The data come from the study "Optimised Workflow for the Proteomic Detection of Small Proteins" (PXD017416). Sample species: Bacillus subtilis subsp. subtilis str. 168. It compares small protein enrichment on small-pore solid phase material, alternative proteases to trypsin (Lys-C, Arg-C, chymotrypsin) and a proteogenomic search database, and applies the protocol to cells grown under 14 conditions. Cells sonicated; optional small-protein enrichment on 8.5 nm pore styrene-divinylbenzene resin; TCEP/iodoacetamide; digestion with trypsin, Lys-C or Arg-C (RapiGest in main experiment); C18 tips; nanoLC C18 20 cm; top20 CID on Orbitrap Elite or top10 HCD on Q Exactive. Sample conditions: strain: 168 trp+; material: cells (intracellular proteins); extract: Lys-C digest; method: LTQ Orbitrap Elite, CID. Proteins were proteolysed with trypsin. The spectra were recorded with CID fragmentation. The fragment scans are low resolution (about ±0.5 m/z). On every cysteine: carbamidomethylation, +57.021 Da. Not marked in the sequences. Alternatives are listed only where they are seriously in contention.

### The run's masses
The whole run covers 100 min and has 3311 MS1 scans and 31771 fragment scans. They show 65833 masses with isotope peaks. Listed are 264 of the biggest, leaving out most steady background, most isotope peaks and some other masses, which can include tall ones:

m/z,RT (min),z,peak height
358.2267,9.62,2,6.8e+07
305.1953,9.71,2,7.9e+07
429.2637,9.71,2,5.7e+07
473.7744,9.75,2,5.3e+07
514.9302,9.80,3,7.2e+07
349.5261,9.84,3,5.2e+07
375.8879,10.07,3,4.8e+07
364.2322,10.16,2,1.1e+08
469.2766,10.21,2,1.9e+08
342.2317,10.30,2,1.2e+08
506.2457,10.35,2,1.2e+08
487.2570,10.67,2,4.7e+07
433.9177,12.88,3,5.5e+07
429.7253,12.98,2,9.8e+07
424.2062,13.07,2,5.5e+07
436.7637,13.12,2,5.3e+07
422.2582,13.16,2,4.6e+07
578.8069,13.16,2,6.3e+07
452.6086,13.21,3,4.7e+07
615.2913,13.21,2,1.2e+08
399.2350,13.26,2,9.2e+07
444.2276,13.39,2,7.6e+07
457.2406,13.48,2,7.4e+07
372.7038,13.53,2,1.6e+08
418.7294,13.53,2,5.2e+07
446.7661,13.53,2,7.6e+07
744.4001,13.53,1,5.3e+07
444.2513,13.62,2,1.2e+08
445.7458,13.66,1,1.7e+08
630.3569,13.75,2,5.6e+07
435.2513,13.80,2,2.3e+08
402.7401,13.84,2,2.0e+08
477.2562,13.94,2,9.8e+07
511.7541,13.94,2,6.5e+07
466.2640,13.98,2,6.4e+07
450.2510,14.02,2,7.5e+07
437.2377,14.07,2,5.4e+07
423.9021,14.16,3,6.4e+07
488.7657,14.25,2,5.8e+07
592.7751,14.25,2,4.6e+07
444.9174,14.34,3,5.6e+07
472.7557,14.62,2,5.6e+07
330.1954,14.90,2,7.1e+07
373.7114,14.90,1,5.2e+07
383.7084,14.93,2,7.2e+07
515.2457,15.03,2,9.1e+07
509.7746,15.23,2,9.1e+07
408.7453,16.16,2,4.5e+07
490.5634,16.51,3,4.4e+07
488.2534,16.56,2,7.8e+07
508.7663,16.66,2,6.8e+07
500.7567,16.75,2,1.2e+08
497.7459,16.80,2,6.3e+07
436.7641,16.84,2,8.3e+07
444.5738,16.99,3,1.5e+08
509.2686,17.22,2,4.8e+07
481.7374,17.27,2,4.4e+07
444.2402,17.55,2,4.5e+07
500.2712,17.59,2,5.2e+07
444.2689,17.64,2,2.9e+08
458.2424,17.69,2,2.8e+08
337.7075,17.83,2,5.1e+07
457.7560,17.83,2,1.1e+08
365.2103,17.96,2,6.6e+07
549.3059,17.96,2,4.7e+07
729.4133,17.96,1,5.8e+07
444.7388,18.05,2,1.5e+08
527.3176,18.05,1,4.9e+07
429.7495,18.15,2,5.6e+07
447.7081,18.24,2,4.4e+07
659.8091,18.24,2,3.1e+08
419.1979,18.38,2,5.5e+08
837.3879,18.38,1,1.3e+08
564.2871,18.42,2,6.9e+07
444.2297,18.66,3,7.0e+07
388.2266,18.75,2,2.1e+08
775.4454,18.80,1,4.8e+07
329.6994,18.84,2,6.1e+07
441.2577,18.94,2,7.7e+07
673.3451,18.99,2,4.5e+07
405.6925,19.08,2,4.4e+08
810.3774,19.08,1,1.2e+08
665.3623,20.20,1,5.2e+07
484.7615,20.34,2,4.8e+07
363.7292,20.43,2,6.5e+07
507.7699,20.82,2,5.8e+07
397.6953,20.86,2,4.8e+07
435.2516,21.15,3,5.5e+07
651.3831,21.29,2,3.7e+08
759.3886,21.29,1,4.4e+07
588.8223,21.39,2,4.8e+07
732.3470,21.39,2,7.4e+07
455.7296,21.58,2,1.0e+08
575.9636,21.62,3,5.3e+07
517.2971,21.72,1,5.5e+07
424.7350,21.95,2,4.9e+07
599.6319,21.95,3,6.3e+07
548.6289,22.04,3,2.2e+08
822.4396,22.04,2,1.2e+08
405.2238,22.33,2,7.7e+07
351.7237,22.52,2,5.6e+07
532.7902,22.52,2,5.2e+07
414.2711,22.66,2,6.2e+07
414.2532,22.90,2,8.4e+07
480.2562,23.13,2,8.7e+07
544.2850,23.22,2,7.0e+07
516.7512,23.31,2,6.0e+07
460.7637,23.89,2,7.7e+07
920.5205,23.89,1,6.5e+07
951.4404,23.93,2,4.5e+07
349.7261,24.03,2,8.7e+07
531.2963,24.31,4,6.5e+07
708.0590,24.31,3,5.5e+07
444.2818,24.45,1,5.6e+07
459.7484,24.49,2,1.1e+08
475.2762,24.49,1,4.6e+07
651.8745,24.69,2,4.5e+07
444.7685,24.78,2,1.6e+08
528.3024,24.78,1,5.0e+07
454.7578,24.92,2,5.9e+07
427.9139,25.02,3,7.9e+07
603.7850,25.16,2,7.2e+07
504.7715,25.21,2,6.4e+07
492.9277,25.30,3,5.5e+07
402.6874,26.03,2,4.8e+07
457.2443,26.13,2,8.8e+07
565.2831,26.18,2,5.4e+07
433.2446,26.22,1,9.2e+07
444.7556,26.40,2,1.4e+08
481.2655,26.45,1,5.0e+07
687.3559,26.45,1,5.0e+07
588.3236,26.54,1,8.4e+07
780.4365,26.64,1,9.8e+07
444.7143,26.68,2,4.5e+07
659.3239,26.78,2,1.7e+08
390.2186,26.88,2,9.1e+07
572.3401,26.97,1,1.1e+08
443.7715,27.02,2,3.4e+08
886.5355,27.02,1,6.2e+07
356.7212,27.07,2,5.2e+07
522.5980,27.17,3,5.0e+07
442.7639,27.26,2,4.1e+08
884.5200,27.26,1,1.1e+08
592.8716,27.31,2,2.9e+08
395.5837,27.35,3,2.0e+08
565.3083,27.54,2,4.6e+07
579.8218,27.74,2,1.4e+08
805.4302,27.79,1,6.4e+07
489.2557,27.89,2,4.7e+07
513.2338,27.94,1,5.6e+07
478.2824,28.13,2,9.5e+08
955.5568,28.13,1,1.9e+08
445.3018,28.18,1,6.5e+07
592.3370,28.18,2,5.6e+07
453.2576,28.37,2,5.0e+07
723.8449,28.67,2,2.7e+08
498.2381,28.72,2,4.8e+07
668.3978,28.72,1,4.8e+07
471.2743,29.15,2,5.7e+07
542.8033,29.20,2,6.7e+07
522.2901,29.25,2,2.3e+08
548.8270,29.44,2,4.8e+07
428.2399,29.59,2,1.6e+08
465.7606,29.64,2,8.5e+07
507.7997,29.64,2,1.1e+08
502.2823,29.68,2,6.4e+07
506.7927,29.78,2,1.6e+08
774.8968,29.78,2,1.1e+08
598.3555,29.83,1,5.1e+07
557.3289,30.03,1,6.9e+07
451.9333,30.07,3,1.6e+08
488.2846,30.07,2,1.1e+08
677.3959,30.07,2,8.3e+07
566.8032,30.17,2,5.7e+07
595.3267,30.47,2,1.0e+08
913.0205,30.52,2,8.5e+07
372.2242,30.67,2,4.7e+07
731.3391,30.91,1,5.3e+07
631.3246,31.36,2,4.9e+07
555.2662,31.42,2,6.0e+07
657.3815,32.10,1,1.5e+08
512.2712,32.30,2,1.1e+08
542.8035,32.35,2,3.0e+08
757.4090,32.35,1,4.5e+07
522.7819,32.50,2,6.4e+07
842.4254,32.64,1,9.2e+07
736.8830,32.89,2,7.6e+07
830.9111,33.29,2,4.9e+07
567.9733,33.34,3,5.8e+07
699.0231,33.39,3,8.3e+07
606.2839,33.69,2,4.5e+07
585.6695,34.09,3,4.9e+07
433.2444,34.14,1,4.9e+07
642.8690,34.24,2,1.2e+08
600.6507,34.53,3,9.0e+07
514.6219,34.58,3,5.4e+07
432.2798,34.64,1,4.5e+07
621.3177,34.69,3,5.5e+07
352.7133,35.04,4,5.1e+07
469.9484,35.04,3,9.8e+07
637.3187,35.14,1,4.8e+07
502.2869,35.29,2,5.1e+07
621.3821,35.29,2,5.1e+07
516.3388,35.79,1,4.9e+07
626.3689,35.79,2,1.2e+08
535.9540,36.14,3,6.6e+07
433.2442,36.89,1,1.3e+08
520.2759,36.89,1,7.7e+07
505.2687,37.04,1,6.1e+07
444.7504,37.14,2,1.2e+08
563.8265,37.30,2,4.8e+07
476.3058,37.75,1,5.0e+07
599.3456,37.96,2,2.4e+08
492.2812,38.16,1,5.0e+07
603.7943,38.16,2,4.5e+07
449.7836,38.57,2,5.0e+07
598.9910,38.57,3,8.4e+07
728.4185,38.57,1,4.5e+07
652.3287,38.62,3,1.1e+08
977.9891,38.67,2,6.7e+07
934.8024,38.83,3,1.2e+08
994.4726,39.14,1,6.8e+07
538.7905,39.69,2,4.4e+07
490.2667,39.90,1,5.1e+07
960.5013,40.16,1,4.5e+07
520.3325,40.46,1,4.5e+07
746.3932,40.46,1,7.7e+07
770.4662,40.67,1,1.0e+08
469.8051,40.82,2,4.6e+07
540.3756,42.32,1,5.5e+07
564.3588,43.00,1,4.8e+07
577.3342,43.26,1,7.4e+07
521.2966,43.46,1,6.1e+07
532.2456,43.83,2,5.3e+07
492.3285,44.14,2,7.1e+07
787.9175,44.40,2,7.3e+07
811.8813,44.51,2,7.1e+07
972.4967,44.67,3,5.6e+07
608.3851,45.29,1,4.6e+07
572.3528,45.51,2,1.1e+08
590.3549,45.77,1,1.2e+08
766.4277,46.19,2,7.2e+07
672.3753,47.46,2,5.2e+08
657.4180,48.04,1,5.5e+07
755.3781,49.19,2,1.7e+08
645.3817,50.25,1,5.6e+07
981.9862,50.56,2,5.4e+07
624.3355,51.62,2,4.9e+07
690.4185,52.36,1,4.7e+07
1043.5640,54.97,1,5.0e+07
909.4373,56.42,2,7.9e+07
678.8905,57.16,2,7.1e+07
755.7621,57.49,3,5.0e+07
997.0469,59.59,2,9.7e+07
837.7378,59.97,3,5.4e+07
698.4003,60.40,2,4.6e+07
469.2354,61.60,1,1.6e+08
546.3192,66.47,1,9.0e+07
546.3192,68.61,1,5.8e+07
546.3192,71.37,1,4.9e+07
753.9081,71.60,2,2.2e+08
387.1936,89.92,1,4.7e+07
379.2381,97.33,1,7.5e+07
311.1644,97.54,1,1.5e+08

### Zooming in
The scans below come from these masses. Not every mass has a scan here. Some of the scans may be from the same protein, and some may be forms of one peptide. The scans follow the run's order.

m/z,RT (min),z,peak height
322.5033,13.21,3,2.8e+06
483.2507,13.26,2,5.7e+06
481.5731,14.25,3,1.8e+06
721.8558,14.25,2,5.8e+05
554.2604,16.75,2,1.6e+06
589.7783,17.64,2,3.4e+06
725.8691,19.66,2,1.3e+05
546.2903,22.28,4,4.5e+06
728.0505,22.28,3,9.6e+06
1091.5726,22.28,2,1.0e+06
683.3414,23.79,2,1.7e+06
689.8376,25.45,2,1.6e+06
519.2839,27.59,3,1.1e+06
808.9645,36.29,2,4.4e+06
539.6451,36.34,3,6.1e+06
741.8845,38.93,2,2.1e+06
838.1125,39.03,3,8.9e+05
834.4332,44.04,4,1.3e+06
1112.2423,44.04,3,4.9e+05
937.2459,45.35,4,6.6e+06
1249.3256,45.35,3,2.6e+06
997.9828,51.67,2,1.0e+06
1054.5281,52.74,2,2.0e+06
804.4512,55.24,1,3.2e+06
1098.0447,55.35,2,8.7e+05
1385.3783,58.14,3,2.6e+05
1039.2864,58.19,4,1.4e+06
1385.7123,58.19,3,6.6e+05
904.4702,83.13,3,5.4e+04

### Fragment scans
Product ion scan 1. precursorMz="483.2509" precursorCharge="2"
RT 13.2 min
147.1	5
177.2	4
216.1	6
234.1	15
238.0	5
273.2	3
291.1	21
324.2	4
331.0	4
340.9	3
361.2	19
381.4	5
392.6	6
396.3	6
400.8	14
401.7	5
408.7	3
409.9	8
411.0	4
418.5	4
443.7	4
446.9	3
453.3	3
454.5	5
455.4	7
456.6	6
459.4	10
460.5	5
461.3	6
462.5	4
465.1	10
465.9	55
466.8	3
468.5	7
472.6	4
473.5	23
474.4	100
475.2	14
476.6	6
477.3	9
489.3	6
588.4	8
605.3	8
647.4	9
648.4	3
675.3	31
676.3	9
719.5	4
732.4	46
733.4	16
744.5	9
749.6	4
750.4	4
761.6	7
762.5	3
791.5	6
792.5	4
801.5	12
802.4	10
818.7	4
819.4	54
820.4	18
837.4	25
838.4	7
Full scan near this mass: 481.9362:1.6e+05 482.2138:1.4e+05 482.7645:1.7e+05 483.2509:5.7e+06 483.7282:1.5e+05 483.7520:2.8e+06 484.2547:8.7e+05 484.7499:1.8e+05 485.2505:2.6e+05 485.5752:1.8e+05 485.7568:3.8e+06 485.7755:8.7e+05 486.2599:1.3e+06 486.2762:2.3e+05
Call: GFRQWGSK [99%]
Protein: Transketolase (tkt, P45694)
Labelled peaks: y1 at 147.1 | y2 at 234.1 | y3 at 291.1 | y4 at 477.3 | y5 at 605.3 | b3 at 361.2 | b4 at 489.3 | b5 at 675.3 | b6 at 732.4 | b7 at 819.4 | y2-H2O at 216.1 | y3-H2O at 273.2 | y5-NH3 at 588.4 | y6-NH3 at 744.5 | b7-H2O at 801.5 | a2 at 177.2 | a7 at 791.5 | parent-H2O²⁺ at 474.4 | b5+i at 676.3 | b6+i at 733.4 | b7+i at 820.4

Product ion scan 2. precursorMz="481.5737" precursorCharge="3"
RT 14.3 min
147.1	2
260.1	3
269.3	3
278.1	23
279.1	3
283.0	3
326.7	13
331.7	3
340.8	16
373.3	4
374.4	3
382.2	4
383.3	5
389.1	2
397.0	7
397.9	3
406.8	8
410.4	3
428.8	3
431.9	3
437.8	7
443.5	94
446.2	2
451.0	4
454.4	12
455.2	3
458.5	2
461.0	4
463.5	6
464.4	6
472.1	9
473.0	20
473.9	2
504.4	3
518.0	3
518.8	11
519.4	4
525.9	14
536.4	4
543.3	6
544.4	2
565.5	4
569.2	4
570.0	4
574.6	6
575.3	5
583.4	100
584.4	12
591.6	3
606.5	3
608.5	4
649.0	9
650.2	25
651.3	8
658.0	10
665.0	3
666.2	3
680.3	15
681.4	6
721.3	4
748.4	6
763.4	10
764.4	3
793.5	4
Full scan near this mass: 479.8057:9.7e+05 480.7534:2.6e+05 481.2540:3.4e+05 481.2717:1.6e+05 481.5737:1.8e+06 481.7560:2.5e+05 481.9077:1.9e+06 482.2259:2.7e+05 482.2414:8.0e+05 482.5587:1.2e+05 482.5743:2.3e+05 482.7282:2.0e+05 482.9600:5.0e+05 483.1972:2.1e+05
Call: DVRATHINEEMK [99%]
Protein: Bifunctional malic/malolactic enzyme (ytsJ, O34962)
Labelled peaks: y1 at 147.1 | y2 at 278.1 | y5 at 650.2 | y6 at 763.4 | y6²⁺ at 382.2 | y11³⁺ at 443.5 | b5 at 543.3 | b6 at 680.3 | b6²⁺ at 340.8 | b7 at 793.5 | b8²⁺ at 454.4 | b9²⁺ at 518.8 | b10²⁺ at 583.4 | b11²⁺ at 649.0 | b5+i at 544.4 | y5+i at 651.3 | b6+i at 681.4 | y6+i at 764.4

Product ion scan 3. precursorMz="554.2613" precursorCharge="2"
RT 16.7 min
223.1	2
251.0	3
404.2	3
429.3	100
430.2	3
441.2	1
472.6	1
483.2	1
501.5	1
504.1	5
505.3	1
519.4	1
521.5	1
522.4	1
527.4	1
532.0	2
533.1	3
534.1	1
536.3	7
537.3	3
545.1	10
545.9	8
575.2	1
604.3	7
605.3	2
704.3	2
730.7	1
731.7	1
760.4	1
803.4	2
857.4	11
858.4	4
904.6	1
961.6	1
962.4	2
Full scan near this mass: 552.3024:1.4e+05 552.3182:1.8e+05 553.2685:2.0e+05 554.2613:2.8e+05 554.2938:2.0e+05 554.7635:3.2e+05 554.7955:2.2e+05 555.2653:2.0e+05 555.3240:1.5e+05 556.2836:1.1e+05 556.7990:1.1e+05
Call: YSPGVAEPCK [99%]
Protein: Bifunctional malic/malolactic enzyme (ytsJ, O34962)
Labelled peaks: y3 at 404.2 | y5 at 604.3 | y8 at 857.4 | y8²⁺ at 429.3 | b2 at 251.0 | b5 at 504.1 | b6 at 575.2 | b7 at 704.3 | parent-H2O²⁺ at 545.1 | b5+i at 505.3 | y5+i at 605.3 | y8+i at 858.4

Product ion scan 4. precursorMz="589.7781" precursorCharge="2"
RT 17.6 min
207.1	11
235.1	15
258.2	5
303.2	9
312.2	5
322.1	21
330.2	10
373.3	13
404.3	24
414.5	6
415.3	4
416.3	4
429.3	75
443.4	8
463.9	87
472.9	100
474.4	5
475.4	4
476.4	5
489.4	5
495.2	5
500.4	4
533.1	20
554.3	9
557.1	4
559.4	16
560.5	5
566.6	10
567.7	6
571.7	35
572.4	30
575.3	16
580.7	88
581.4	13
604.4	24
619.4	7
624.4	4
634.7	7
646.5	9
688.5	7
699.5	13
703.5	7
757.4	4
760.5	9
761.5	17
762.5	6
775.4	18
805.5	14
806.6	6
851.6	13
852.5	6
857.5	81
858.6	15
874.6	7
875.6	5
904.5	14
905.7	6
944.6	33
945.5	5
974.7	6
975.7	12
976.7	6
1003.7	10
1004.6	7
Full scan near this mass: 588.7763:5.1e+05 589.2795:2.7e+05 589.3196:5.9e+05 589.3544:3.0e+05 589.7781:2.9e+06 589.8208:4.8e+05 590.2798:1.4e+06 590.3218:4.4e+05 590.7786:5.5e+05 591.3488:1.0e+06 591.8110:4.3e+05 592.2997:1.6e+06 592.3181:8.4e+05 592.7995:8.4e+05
Compared with scan 3, the neutral mass is about 71.03 Da heavier. The peaks in common include that scan's y3, y5, y8 and y8²⁺. Moved by the same mass: that scan's b2 to 322.1 (b3 here), b5 to 575.3 (b6 here), b6 to 646.5 (b7 here), b7 to 775.4 (b8 here).
Call: AYSPGVAEPCK [99%]
Protein: Bifunctional malic/malolactic enzyme (ytsJ, O34962)
Labelled peaks: y3 at 404.3 | y4 at 533.1 | y5 at 604.4 | y6 at 703.5 | y7 at 760.5 | y8 at 857.5 | y8²⁺ at 429.3 | y9 at 944.6 | y9²⁺ at 472.9 | y10²⁺ at 554.3 | b2 at 235.1 | b3 at 322.1 | b5 at 476.4 | b6 at 575.3 | b7 at 646.5 | b8 at 775.4 | b8-H2O at 757.4 | a2 at 207.1 | parent-H2O²⁺ at 580.7 | y8+i at 858.6 | y9+i at 945.5

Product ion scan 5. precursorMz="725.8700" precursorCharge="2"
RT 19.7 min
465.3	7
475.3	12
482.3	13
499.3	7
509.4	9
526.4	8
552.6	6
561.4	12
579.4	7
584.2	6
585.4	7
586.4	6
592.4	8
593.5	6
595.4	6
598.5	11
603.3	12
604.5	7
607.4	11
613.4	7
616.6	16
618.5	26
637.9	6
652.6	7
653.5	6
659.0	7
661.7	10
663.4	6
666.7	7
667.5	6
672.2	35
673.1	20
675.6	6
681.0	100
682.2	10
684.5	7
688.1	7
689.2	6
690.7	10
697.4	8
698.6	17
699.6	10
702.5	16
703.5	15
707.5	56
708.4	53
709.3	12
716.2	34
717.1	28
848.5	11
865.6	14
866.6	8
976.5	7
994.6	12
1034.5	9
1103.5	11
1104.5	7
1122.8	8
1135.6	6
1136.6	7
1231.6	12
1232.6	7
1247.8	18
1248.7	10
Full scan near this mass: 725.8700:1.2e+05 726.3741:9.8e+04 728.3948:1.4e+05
Call: SQLQEYVQRDGK [99%]
Protein: Ribonuclease 3 (rnc, P51833)
Labelled peaks: y4 at 475.3 | y5 at 603.3 | y6 at 702.5 | y7 at 865.6 | y8 at 994.6 | y10²⁺ at 618.5 | b7 at 848.5 | b10 at 1247.8 | y5-H2O at 585.4 | y6-H2O at 684.5 | y7+i at 866.6 | b10+i at 1248.7

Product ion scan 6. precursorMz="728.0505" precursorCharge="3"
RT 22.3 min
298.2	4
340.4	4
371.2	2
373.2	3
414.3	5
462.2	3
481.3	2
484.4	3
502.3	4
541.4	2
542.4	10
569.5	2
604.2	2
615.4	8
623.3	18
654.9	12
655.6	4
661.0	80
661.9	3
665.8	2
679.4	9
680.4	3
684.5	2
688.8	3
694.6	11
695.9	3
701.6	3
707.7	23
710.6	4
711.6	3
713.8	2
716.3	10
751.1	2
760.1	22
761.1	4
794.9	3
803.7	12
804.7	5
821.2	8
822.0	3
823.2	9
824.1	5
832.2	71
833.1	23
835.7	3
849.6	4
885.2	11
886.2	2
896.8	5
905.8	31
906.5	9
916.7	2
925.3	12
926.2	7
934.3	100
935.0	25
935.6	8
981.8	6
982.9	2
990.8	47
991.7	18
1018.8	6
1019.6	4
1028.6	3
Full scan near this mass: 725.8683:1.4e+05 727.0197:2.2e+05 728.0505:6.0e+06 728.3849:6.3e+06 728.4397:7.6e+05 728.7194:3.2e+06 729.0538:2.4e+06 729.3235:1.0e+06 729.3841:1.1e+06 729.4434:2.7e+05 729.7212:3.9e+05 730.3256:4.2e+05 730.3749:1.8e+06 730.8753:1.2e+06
Call: TTIGFGSPNRAGTSGVHGAPLGK [99%]
Protein: Transketolase (tkt, P45694)
Labelled peaks: y4 at 414.3 | y6 at 542.4 | y7 at 679.4 | y16²⁺ at 760.1 | y17²⁺ at 803.7 | y18²⁺ at 832.2 | y19²⁺ at 905.8 | y20²⁺ at 934.3 | y20³⁺ at 623.3 | y21²⁺ at 990.8 | y21³⁺ at 661.0 | b4 at 373.2 | b19²⁺ at 885.2 | y18-H2O²⁺ at 823.2 | b3-H2O at 298.2 | b5-H2O at 502.3 | y22³⁺ or b15-NH3²⁺ at 694.6 | y7+i at 680.4

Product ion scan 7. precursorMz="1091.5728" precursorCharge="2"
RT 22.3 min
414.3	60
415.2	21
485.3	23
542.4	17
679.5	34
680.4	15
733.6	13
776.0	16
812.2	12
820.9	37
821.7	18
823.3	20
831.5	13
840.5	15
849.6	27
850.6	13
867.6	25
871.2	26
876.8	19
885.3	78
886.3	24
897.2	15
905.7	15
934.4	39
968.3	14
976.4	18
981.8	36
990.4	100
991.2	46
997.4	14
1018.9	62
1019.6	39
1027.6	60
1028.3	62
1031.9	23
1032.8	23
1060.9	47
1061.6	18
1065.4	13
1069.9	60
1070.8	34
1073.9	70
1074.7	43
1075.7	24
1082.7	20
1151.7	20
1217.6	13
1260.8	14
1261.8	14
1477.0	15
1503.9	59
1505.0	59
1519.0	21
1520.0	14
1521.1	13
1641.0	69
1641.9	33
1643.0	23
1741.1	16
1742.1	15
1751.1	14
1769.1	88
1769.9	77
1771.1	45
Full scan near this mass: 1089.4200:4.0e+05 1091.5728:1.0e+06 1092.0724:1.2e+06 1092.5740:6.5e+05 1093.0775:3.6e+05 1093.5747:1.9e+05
Same neutral mass as scan 6, at another charge and at about the same time. Shared peaks include scan 6's b19²⁺, y4, y6, y7 and y20²⁺.
Call: TTIGFGSPNRAGTSGVHGAPLGK [99%]
Protein: Transketolase (tkt, P45694)
Labelled peaks: y4 at 414.3 | y5 at 485.3 | y6 at 542.4 | y7 at 679.5 | y13 at 1151.7 | y16 at 1519.0 | y20²⁺ at 934.4 | b10 at 1031.9 | b13 at 1260.8 | b16 at 1503.9 | b17 at 1641.0 | b18²⁺ at 849.6 | b19 at 1769.1 | b19²⁺ at 885.3 | b22²⁺ at 1018.9 | b19-H2O at 1751.1 | a8 at 733.6 | y19²⁺ or y10-NH3 at 905.7 | b21²⁺ or y21²⁺ at 990.4 | parent-H2O²⁺ at 1082.7 | y4+i at 415.2 | y7+i at 680.4 | b16+i at 1505.0 | y16+i at 1520.0 | b17+i at 1641.9 | b19+i at 1769.9

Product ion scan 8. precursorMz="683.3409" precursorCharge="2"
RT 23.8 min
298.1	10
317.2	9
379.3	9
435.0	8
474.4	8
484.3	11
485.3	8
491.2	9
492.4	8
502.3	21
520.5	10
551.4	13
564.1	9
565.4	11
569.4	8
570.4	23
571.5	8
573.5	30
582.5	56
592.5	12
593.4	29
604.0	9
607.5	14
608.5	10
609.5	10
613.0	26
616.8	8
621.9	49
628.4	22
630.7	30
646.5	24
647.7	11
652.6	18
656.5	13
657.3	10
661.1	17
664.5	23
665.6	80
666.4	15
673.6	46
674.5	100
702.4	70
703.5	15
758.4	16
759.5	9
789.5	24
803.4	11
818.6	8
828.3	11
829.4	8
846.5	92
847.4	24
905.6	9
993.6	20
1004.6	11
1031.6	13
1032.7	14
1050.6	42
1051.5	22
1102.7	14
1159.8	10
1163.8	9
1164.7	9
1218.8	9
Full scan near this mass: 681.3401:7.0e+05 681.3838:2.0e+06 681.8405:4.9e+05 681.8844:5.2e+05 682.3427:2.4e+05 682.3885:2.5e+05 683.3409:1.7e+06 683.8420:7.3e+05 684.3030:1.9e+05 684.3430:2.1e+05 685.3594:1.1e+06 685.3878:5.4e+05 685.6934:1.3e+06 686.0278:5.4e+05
Call: TTIGFGSPNRAGTS [99%]
Protein: Transketolase (tkt, P45694)
Labelled peaks: y5 at 491.2 | y7 at 702.4 | y8 at 789.5 | y9 at 846.5 | y10 at 993.6 | y11 at 1050.6 | y12 at 1163.8 | y12²⁺ at 582.5 | b7 at 664.5 | b10 at 1031.6 | b11 at 1102.7 | y4-H2O at 317.2 | y12-H2O²⁺ at 573.5 | b5-H2O at 502.3 | parent-H2O²⁺ at 674.5 | y7+i at 703.5 | y9+i at 847.4 | y11+i at 1051.5

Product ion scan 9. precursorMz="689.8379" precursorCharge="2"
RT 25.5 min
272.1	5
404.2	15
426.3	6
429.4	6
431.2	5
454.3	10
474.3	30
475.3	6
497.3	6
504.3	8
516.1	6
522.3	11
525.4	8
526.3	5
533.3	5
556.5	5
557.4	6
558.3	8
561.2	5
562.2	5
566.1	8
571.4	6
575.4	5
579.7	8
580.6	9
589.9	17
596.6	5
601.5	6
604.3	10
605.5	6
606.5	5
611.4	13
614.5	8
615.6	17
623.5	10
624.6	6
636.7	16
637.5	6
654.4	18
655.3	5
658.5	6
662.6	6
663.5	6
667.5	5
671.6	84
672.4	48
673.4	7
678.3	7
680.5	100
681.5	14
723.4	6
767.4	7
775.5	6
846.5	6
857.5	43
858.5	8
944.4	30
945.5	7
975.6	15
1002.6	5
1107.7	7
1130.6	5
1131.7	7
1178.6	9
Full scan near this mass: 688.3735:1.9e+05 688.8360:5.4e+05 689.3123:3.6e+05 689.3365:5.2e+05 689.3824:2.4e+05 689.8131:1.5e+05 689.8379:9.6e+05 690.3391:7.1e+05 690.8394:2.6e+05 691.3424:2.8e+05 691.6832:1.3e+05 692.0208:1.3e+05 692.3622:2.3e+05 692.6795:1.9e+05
Against scan 4, this peptide measures about 200.12 Da heavier. Shared peaks include scan 4's y3, y4, y5, y8 and y9. Shifted by that mass: scan 4's b3 to 522.3 (b5 here), b6 to 775.5 (b8 here), b7 to 846.5 (b9 here), b8 to 975.6 (b10 here).
Call: SLAYSPGVAEPCK [99%]
Protein: Bifunctional malic/malolactic enzyme (ytsJ, O34962)
Labelled peaks: y3 at 404.2 | y4 at 533.3 | y5 at 604.3 | y8 at 857.5 | y9 at 944.4 | y10 at 1107.7 | y11 at 1178.6 | y11²⁺ at 589.9 | b3 at 272.1 | b5 at 522.3 | b8 at 775.5 | b9 at 846.5 | b10 at 975.6 | b5-H2O at 504.3 | parent-H2O²⁺ at 680.5 | y8+i at 858.5 | y9+i at 945.5

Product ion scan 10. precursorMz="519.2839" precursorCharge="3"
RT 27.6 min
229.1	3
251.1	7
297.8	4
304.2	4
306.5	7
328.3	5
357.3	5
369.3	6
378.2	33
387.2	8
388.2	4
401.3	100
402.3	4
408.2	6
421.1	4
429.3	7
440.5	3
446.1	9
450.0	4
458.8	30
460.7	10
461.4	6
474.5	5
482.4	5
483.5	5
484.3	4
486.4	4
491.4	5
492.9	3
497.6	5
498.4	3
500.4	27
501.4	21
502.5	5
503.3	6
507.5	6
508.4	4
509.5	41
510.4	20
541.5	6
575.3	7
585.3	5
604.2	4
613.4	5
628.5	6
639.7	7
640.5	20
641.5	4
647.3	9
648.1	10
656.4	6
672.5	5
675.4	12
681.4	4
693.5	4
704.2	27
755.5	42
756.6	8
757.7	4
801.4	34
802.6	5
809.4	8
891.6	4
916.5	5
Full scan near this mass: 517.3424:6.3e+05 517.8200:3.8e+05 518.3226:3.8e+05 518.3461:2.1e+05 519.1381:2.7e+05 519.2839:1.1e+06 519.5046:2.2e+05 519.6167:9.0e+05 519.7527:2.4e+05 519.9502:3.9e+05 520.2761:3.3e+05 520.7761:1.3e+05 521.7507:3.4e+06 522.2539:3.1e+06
Call: VARITVDPEEVAEK [99%]
Protein: Bifunctional malic/malolactic enzyme (ytsJ, O34962)
Labelled peaks: y4 at 446.1 | y5 at 575.3 | y6 at 704.2 | y7 at 801.4 | y7²⁺ at 401.3 | y8 at 916.5 | y8²⁺ at 458.8 | y12²⁺ at 693.5 | b5 at 541.5 | b6 at 640.5 | b7 at 755.5 | b7²⁺ at 378.2 | y4-NH3 at 429.3 | b6+i at 641.5 | b7+i at 756.6 | y7+i at 802.6

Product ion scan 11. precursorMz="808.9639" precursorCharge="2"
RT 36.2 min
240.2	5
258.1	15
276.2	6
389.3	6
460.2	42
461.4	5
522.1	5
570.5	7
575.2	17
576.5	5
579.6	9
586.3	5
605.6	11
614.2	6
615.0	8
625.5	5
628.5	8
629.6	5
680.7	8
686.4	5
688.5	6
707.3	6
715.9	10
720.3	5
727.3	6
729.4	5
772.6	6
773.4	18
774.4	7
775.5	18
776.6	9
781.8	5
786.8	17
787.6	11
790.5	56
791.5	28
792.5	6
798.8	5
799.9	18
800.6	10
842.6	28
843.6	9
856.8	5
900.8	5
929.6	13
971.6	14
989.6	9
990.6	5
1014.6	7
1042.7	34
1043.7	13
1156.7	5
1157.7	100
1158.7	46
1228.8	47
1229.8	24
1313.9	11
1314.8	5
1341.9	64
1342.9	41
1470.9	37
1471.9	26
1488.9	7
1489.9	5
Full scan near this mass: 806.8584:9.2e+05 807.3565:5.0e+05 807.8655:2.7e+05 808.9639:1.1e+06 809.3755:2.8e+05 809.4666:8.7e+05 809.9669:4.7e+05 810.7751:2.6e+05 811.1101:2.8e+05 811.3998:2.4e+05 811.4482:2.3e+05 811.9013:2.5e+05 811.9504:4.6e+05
Call: SVATIRTLSIDAIEK [99%]
Protein: Transketolase (tkt, P45694)
Labelled peaks: y2 at 276.2 | y3 at 389.3 | y4 at 460.2 | y5 at 575.2 | y6 at 688.5 | y7 at 775.5 | y9 at 989.6 | y12²⁺ at 680.7 | y13²⁺ at 715.9 | b3 at 258.1 | b6 at 628.5 | b7 at 729.4 | b8 at 842.6 | b9 at 929.6 | b10 at 1042.7 | b11 at 1157.7 | b11²⁺ at 579.6 | b12 at 1228.8 | b12²⁺ at 615.0 | b13 at 1341.9 | b14 at 1470.9 | y9-H2O at 971.6 | b3-H2O at 240.2 | a10 at 1014.6 | a13 at 1313.9 | parent-H2O²⁺ at 799.9 | y4+i at 461.4 | y7+i at 776.6 | b8+i at 843.6 | y9+i at 990.6 | b10+i at 1043.7 | b11+i at 1158.7 | b12+i at 1229.8 | b13+i at 1342.9 | b14+i at 1471.9

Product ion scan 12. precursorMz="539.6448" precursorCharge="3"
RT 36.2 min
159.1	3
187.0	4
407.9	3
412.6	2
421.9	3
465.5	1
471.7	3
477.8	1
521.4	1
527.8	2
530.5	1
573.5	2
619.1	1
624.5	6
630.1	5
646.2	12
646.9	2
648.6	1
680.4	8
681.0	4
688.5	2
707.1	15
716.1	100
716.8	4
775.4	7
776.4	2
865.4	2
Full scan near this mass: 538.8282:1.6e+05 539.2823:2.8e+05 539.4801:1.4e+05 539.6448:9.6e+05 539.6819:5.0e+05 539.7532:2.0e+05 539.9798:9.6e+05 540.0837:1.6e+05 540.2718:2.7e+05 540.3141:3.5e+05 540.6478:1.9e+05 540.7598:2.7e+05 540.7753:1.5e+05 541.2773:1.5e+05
Same neutral mass as scan 11, in a different charge state and at about the same time. Shared peaks include that scan's y6, y7, y12²⁺ and y13²⁺.
Call: SVATIRTLSIDAIEK [99%]
Protein: Transketolase (tkt, P45694)
Labelled peaks: y6 at 688.5 | y7 at 775.4 | y11²⁺ at 630.1 | y12²⁺ at 680.4 | y13²⁺ at 716.1 | b2 at 187.0 | b8²⁺ at 421.9 | y13-H2O²⁺ at 707.1 | a2 at 159.1 | y7+i at 776.4

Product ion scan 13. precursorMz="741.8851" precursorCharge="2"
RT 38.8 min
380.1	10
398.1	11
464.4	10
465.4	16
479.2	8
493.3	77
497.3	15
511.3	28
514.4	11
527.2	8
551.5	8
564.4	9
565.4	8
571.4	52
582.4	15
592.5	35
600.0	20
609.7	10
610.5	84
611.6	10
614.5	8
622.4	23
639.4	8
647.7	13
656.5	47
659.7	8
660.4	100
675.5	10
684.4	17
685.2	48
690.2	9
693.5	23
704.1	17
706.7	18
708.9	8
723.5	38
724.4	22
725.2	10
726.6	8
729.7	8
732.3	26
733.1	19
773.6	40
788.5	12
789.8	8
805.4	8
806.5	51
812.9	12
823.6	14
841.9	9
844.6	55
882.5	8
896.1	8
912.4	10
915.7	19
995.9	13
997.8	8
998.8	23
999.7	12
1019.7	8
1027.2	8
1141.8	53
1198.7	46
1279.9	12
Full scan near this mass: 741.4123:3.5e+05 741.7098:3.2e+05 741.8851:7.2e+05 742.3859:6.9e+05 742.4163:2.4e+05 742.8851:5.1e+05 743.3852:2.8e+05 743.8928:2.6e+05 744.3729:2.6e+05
Call: GNIGPEAALPVMEGK [99%]
Protein: Bifunctional malic/malolactic enzyme (ytsJ, O34962)
Labelled peaks: y4 at 464.4 | y6 at 660.4 | y7 at 773.6 | y8 at 844.6 | y9 at 915.7 | y11 at 1141.8 | y11²⁺ at 571.4 | y12 at 1198.7 | y12²⁺ at 600.0 | y13²⁺ at 656.5 | b7 at 639.4 | b9 at 823.6 | b11 at 1019.7 | b13 at 1279.9 | b7-NH3 at 622.4 | b8-NH3 at 693.5 | b9-NH3 at 806.5

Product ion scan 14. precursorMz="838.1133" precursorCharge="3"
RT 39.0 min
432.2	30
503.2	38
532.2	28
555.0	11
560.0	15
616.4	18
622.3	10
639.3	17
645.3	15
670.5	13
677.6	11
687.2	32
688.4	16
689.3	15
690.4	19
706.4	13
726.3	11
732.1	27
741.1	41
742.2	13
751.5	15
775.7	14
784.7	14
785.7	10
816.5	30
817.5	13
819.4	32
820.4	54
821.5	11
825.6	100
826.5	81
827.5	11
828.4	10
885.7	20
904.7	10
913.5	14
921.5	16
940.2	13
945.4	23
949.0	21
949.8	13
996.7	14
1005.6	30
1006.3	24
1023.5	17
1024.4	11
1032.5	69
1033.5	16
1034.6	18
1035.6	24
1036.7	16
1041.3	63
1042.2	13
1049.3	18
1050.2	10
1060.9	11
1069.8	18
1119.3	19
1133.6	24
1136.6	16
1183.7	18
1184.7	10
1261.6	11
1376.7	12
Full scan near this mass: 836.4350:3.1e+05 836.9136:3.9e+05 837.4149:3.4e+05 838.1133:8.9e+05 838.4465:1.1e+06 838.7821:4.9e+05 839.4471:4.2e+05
Call: VLTRQNLPTIDQTSEEALAGVEK [99%]
Protein: Transketolase (tkt, P45694)
Labelled peaks: y4 at 432.2 | y5 at 503.2 | y6 at 616.4 | y7 at 687.2 | y8 at 816.5 | y9 at 945.4 | y10 at 1032.5 | y11 at 1133.6 | y12 at 1261.6 | y13 at 1376.7 | b7 at 825.6 | b9 at 1023.5 | b10 at 1136.6 | b12²⁺ at 690.4 | b13²⁺ at 741.1 | b14²⁺ at 784.7 | b16²⁺ at 913.5 | b19²⁺ at 1041.3 | b20²⁺ at 1069.8 | b21²⁺ at 1119.3 | b22²⁺ at 1183.7 | b17²⁺ or y18-H2O²⁺ at 949.0 | b18²⁺ or b9-H2O at 1005.6 | y7+i at 688.4 | y8+i at 817.5 | b9+i at 1024.4 | y10+i at 1033.5

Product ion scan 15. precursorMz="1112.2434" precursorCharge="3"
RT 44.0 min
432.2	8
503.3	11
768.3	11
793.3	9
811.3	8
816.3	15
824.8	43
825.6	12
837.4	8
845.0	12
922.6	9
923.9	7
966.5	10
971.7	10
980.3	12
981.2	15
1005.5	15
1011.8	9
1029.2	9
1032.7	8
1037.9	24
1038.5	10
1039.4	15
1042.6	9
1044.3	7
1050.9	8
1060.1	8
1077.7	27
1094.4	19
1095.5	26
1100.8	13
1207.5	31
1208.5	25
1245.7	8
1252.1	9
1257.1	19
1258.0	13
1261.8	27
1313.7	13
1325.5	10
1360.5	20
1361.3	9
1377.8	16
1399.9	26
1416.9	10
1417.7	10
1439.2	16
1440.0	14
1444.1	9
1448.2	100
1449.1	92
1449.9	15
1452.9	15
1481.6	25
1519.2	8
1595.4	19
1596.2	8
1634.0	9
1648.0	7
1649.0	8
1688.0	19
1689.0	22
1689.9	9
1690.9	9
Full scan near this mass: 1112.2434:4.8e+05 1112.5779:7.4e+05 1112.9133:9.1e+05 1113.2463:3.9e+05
Relative to scan 14, this peptide measures about 822.39 Da heavier. Recurring here: that scan's y4, y5, y10 and y12. Moved by the same mass: scan 14's b7 to 1648.0 (b15 here).
Call: STDHPTALVLTRQNLPTIDQTSEEALAGVEK [90%]
Protein: Transketolase (tkt, P45694)
Labelled peaks: y4 at 432.2 | y5 at 503.3 | y10 at 1032.7 | y12 at 1261.8 | y16 at 1688.0 | y22²⁺ at 1207.5 | y23²⁺ at 1257.1 | y27²⁺ at 1448.2 | b9 at 922.6 | b14²⁺ at 768.3 | b15 at 1648.0 | b15²⁺ at 824.8 | b17²⁺ at 923.9 | b18²⁺ at 980.3 | b19²⁺ at 1037.9 | b25²⁺ at 1360.5 | b26²⁺ at 1416.9 | y29-NH3³⁺ at 1044.3 | b15+i at 1649.0 | y16+i at 1689.0

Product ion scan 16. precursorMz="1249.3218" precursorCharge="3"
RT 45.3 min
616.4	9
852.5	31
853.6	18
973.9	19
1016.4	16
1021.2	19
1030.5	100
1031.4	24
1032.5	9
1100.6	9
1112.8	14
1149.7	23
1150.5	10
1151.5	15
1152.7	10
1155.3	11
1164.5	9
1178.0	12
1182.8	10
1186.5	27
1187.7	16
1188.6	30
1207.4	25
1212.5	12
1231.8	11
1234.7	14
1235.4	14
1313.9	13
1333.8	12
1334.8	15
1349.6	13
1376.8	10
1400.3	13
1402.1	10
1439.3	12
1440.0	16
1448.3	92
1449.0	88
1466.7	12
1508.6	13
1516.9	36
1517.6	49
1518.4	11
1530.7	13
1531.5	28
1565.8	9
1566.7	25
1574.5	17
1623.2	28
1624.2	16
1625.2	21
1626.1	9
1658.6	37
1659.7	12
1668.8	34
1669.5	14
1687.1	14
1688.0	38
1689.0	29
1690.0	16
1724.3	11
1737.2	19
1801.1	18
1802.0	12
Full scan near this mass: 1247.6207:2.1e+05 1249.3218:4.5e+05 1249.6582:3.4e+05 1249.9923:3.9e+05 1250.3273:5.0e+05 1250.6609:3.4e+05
Against scan 15, this peptide measures about 411.24 Da heavier. The peaks in common include scan 15's y16, y22²⁺ and y27²⁺. Moved by the same mass, divided by the ion's charge: scan 15's b9 to 1333.8 (b13 here), b14²⁺ to 973.9 (b18²⁺ here), b15²⁺ to 1030.5 (b19²⁺ here).
Call: LAVQSTDHPTALVLTRQNLPTIDQTSEEALAGVEK [90%]
Protein: Transketolase (tkt, P45694)
Labelled peaks: y6 at 616.4 | y13 at 1376.8 | y16 at 1688.0 | y17 at 1801.1 | y22²⁺ at 1207.4 | y27²⁺ at 1448.3 | y32³⁺ at 1155.3 | b8 at 852.5 | b12 at 1234.7 | b13 at 1333.8 | b18²⁺ at 973.9 | b19²⁺ at 1030.5 | b8+i at 853.6 | y16+i at 1689.0 | y17+i at 1802.0

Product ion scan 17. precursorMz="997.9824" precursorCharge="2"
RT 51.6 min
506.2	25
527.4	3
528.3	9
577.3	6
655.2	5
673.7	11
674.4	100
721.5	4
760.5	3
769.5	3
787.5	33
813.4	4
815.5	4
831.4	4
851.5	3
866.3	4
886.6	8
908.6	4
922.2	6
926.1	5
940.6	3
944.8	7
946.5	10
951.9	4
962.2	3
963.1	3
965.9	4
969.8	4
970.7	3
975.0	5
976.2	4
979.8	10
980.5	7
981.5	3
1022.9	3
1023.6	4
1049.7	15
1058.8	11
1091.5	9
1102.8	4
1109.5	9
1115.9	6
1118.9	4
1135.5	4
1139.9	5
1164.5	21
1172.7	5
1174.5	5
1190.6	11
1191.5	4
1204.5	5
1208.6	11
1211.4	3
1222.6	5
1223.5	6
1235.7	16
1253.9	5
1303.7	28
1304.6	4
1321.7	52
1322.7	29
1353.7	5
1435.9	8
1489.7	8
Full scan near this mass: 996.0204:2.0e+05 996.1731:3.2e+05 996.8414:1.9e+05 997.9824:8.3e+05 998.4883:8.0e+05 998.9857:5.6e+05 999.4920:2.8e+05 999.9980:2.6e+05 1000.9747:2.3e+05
Call: VSEDELSADYVIPAPFDK [99%]
Protein: Bifunctional malic/malolactic enzyme (ytsJ, O34962)
Labelled peaks: y4 at 506.2 | y5 at 577.3 | y6 at 674.4 | y7 at 787.5 | y8 at 886.6 | y9 at 1049.7 | y10 at 1164.5 | y11 at 1235.7 | y12 at 1322.7 | y13 at 1435.9 | b7 at 760.5 | b8 at 831.4 | b9 at 946.5 | b10 at 1109.5 | b11 at 1208.6 | b12 at 1321.7 | b14 at 1489.7 | y7-H2O at 769.5 | b8-H2O at 813.4 | b10-H2O at 1091.5 | b11-H2O at 1190.6 | b12-H2O at 1303.7 | b11-H2O+i at 1191.5 | b12-H2O+i at 1304.6

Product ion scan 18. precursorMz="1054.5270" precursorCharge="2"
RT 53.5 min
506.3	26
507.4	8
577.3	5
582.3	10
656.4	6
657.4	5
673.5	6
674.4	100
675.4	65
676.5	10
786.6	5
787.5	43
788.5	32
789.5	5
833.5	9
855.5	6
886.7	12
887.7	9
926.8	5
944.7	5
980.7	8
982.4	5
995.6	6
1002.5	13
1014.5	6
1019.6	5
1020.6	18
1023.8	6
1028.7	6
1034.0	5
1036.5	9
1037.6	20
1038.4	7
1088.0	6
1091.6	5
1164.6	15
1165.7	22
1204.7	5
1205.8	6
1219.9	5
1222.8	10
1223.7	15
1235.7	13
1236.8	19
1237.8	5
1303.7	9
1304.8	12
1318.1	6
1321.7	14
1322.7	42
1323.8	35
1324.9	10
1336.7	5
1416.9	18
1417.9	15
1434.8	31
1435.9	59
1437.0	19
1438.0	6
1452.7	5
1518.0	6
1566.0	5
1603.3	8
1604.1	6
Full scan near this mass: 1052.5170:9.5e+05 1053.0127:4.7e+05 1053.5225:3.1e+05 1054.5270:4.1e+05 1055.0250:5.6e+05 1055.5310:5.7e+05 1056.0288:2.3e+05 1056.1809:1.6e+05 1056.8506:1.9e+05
Compared with scan 17, this peptide measures about 113.09 Da heavier. Recurring here: scan 17's y5, y6, y7, y8, y10, y11, y12 and y13. Moved by the same mass: scan 17's b8 to 944.7 (b9 here), b11 to 1321.7 (b12 here), b12 to 1434.8 (b13 here).
Call: LVSEDELSADYVIPAPFDK [99%]
Protein: Bifunctional malic/malolactic enzyme (ytsJ, O34962)
Labelled peaks: y4 at 506.3 | y5 at 577.3 | y6 at 674.4 | y7 at 787.5 | y8 at 886.7 | y10 at 1164.6 | y11 at 1235.7 | y12 at 1322.7 | y13 at 1435.9 | b7 at 786.6 | b9 at 944.7 | b12 at 1321.7 | b13 at 1434.8 | y12-H2O at 1304.8 | b8-H2O at 855.5 | b11-H2O at 1204.7 | b12-H2O at 1303.7 | y4+i at 507.4 | y12+i at 1323.8 | y13+i at 1437.0

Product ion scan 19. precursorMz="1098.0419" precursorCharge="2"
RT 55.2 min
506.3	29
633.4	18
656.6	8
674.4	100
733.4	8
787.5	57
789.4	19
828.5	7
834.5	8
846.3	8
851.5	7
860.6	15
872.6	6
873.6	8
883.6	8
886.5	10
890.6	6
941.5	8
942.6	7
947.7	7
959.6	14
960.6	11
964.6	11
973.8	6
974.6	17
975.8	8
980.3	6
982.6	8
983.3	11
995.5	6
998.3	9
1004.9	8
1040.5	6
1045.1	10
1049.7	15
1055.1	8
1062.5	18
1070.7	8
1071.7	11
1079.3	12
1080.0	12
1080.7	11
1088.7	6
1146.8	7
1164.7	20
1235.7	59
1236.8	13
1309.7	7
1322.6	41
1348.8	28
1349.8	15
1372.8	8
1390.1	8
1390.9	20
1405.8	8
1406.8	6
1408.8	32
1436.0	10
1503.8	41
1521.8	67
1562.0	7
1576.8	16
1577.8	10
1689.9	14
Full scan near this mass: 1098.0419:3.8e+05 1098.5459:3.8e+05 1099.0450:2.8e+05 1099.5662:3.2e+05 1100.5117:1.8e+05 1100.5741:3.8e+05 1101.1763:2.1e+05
Relative to scan 18, the neutral mass is about 87.03 Da heavier. Shared peaks include that scan's y4, y6, y7, y8, y10, y11, y12 and y13. Shifted by that mass: scan 18's b7 to 873.6 (b8 here), b12 to 1408.8 (b13 here), b13 to 1521.8 (b14 here).
Call: SLVSEDELSADYVIPAPFDK [99%]
Protein: Bifunctional malic/malolactic enzyme (ytsJ, O34962)
Labelled peaks: y4 at 506.3 | y6 at 674.4 | y7 at 787.5 | y8 at 886.5 | y9 at 1049.7 | y10 at 1164.7 | y11 at 1235.7 | y12 at 1322.6 | y13 at 1436.0 | y18²⁺ at 998.3 | b8 at 873.6 | b12 at 1309.7 | b13 at 1408.8 | b14 at 1521.8 | b16 at 1689.9 | b14-H2O at 1503.8 | y11+i at 1236.8

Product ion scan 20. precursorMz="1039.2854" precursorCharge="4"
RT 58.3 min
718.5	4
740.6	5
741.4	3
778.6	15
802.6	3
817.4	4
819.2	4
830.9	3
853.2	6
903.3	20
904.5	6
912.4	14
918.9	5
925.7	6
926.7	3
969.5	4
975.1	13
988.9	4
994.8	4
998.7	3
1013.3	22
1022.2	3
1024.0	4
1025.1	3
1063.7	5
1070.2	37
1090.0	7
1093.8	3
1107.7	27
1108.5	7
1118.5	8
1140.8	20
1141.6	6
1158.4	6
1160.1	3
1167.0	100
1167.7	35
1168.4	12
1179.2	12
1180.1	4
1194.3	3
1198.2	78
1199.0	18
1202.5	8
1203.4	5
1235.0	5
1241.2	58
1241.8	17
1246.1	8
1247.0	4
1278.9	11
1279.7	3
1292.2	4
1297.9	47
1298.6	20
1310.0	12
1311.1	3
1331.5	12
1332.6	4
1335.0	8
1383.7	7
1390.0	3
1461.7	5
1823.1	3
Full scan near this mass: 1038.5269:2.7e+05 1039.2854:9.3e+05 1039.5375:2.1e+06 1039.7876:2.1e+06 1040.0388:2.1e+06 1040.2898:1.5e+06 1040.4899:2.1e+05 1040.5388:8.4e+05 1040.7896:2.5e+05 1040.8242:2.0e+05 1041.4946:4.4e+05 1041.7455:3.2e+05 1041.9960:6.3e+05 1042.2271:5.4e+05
Call: YTGLEGDVLGIDRFGASAPGETIINEYGFSVPNVVNRVK [90%]
Protein: Transketolase (tkt, P45694)
Labelled peaks: y8 at 925.7 | y21²⁺ at 1167.0 | y21³⁺ at 778.6 | y23²⁺ at 1246.1 | y25²⁺ at 1310.0 | y28³⁺ at 1013.3 | y31³⁺ at 1107.7 | b11 at 1118.5 | b18 at 1823.1 | b18²⁺ at 912.4 | b20²⁺ at 988.9 | y11-NH3 at 1241.8 | y12-NH3 at 1298.6 | b8-H2O at 817.4 | y8+i at 926.7

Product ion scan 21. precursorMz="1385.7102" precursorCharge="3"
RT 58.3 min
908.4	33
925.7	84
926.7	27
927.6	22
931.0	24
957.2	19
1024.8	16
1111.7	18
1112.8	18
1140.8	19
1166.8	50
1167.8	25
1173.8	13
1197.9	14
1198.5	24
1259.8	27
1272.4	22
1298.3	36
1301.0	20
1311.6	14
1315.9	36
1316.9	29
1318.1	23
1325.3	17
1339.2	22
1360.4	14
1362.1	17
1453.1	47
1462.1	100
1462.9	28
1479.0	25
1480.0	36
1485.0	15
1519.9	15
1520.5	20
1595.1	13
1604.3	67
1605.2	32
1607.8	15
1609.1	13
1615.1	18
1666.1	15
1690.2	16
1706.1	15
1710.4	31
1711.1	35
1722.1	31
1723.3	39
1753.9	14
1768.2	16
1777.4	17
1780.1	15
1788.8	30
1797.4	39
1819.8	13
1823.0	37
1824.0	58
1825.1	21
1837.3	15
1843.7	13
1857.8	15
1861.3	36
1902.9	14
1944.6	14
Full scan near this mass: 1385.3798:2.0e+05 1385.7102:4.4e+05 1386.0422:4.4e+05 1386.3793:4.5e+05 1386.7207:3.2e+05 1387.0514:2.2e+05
Call: YTGLEGDVLGIDRFGASAPGETIIN(deam)EYGFSVPNVVNRVK [30%]; alternatively something else [70%]
Protein: Transketolase (tkt, P45694), if the peptide is right
Labelled peaks: y8 at 925.7 | y9 at 1024.8 | y10 at 1111.7 | y12 at 1315.9 | y13 at 1479.0 | y27²⁺ at 1462.1 | y30²⁺ at 1604.3 | y32²⁺ at 1710.4 | y32³⁺ at 1140.8 | y33²⁺ at 1768.2 | y35²⁺ at 1861.3 | b18 at 1823.0 | b26²⁺ at 1339.2 | y8+i at 926.7 | y12+i at 1316.9

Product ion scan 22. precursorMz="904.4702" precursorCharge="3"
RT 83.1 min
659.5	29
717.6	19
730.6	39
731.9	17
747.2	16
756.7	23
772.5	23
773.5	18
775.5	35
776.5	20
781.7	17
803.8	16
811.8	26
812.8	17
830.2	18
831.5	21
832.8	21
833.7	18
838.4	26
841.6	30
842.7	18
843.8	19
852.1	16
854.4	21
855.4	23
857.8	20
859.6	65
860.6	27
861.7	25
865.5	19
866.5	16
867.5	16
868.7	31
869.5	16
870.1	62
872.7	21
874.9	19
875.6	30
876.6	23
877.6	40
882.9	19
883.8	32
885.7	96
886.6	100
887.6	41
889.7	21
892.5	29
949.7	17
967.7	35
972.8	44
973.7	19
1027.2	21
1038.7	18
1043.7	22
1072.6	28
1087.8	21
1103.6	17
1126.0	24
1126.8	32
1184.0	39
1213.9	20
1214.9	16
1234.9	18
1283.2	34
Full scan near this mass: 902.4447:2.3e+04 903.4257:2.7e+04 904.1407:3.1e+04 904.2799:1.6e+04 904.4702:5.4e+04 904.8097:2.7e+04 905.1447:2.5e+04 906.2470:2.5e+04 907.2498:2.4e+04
Call: not identified

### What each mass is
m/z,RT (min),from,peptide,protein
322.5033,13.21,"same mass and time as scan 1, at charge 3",GFRQWGSK,tkt
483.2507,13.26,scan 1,GFRQWGSK,tkt
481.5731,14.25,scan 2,DVRATHINEEMK,ytsJ
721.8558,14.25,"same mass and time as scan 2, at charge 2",DVRATHINEEMK,ytsJ
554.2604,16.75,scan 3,YSPGVAEPCK,ytsJ
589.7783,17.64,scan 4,AYSPGVAEPCK,ytsJ
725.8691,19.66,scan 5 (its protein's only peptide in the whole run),SQLQEYVQRDGK,rnc (rests on one peptide)
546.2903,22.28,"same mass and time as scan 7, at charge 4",TTIGFGSPNRAGTSGVHGAPLGK,tkt
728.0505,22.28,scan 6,TTIGFGSPNRAGTSGVHGAPLGK,tkt
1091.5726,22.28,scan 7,TTIGFGSPNRAGTSGVHGAPLGK,tkt
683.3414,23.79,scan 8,TTIGFGSPNRAGTS,tkt
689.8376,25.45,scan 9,SLAYSPGVAEPCK,ytsJ
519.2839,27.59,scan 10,VARITVDPEEVAEK,ytsJ
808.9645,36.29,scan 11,SVATIRTLSIDAIEK,tkt
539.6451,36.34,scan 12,SVATIRTLSIDAIEK,tkt
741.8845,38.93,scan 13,GNIGPEAALPVMEGK,ytsJ
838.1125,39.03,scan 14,VLTRQNLPTIDQTSEEALAGVEK,tkt
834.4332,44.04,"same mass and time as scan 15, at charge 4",STDHPTALVLTRQNLPTIDQTSEEALAGVEK,tkt
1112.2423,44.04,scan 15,STDHPTALVLTRQNLPTIDQTSEEALAGVEK,tkt
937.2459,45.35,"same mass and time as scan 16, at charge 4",LAVQSTDHPTALVLTRQNLPTIDQTSEEALAGVEK,tkt
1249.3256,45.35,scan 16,LAVQSTDHPTALVLTRQNLPTIDQTSEEALAGVEK,tkt
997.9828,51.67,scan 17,VSEDELSADYVIPAPFDK,ytsJ
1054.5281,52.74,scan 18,LVSEDELSADYVIPAPFDK,ytsJ
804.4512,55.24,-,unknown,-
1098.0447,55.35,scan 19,SLVSEDELSADYVIPAPFDK,ytsJ
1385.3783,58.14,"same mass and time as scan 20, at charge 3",YTGLEGDVLGIDRFGASAPGETIINEYGFSVPNVVNRVK,tkt
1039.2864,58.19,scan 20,YTGLEGDVLGIDRFGASAPGETIINEYGFSVPNVVNRVK,tkt
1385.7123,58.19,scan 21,YTGLEGDVLGIDRFGASAPGETIIN(deam)EYGFSVPNVVNRVK (only a guess),"tkt, if the peptide is right"
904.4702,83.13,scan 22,unknown,-

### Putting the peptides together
- Scans 1, 6, 7, 8, 11, 12, 14, 15, 16 and 20: 8 peptides of Transketolase (tkt, P45694). These scans cover residues 8-22, 90-97, 246-268, 505-539 and 624-662 of its 667 residues. Scan 21 may belong here too.
- Scans 2, 3, 4, 9, 10, 13, 17, 18 and 19: 9 peptides of Bifunctional malic/malolactic enzyme (ytsJ, O34962). These scans cover residues 33-45, 77-91, 330-341, 350-369 and 388-401 of its 410 residues.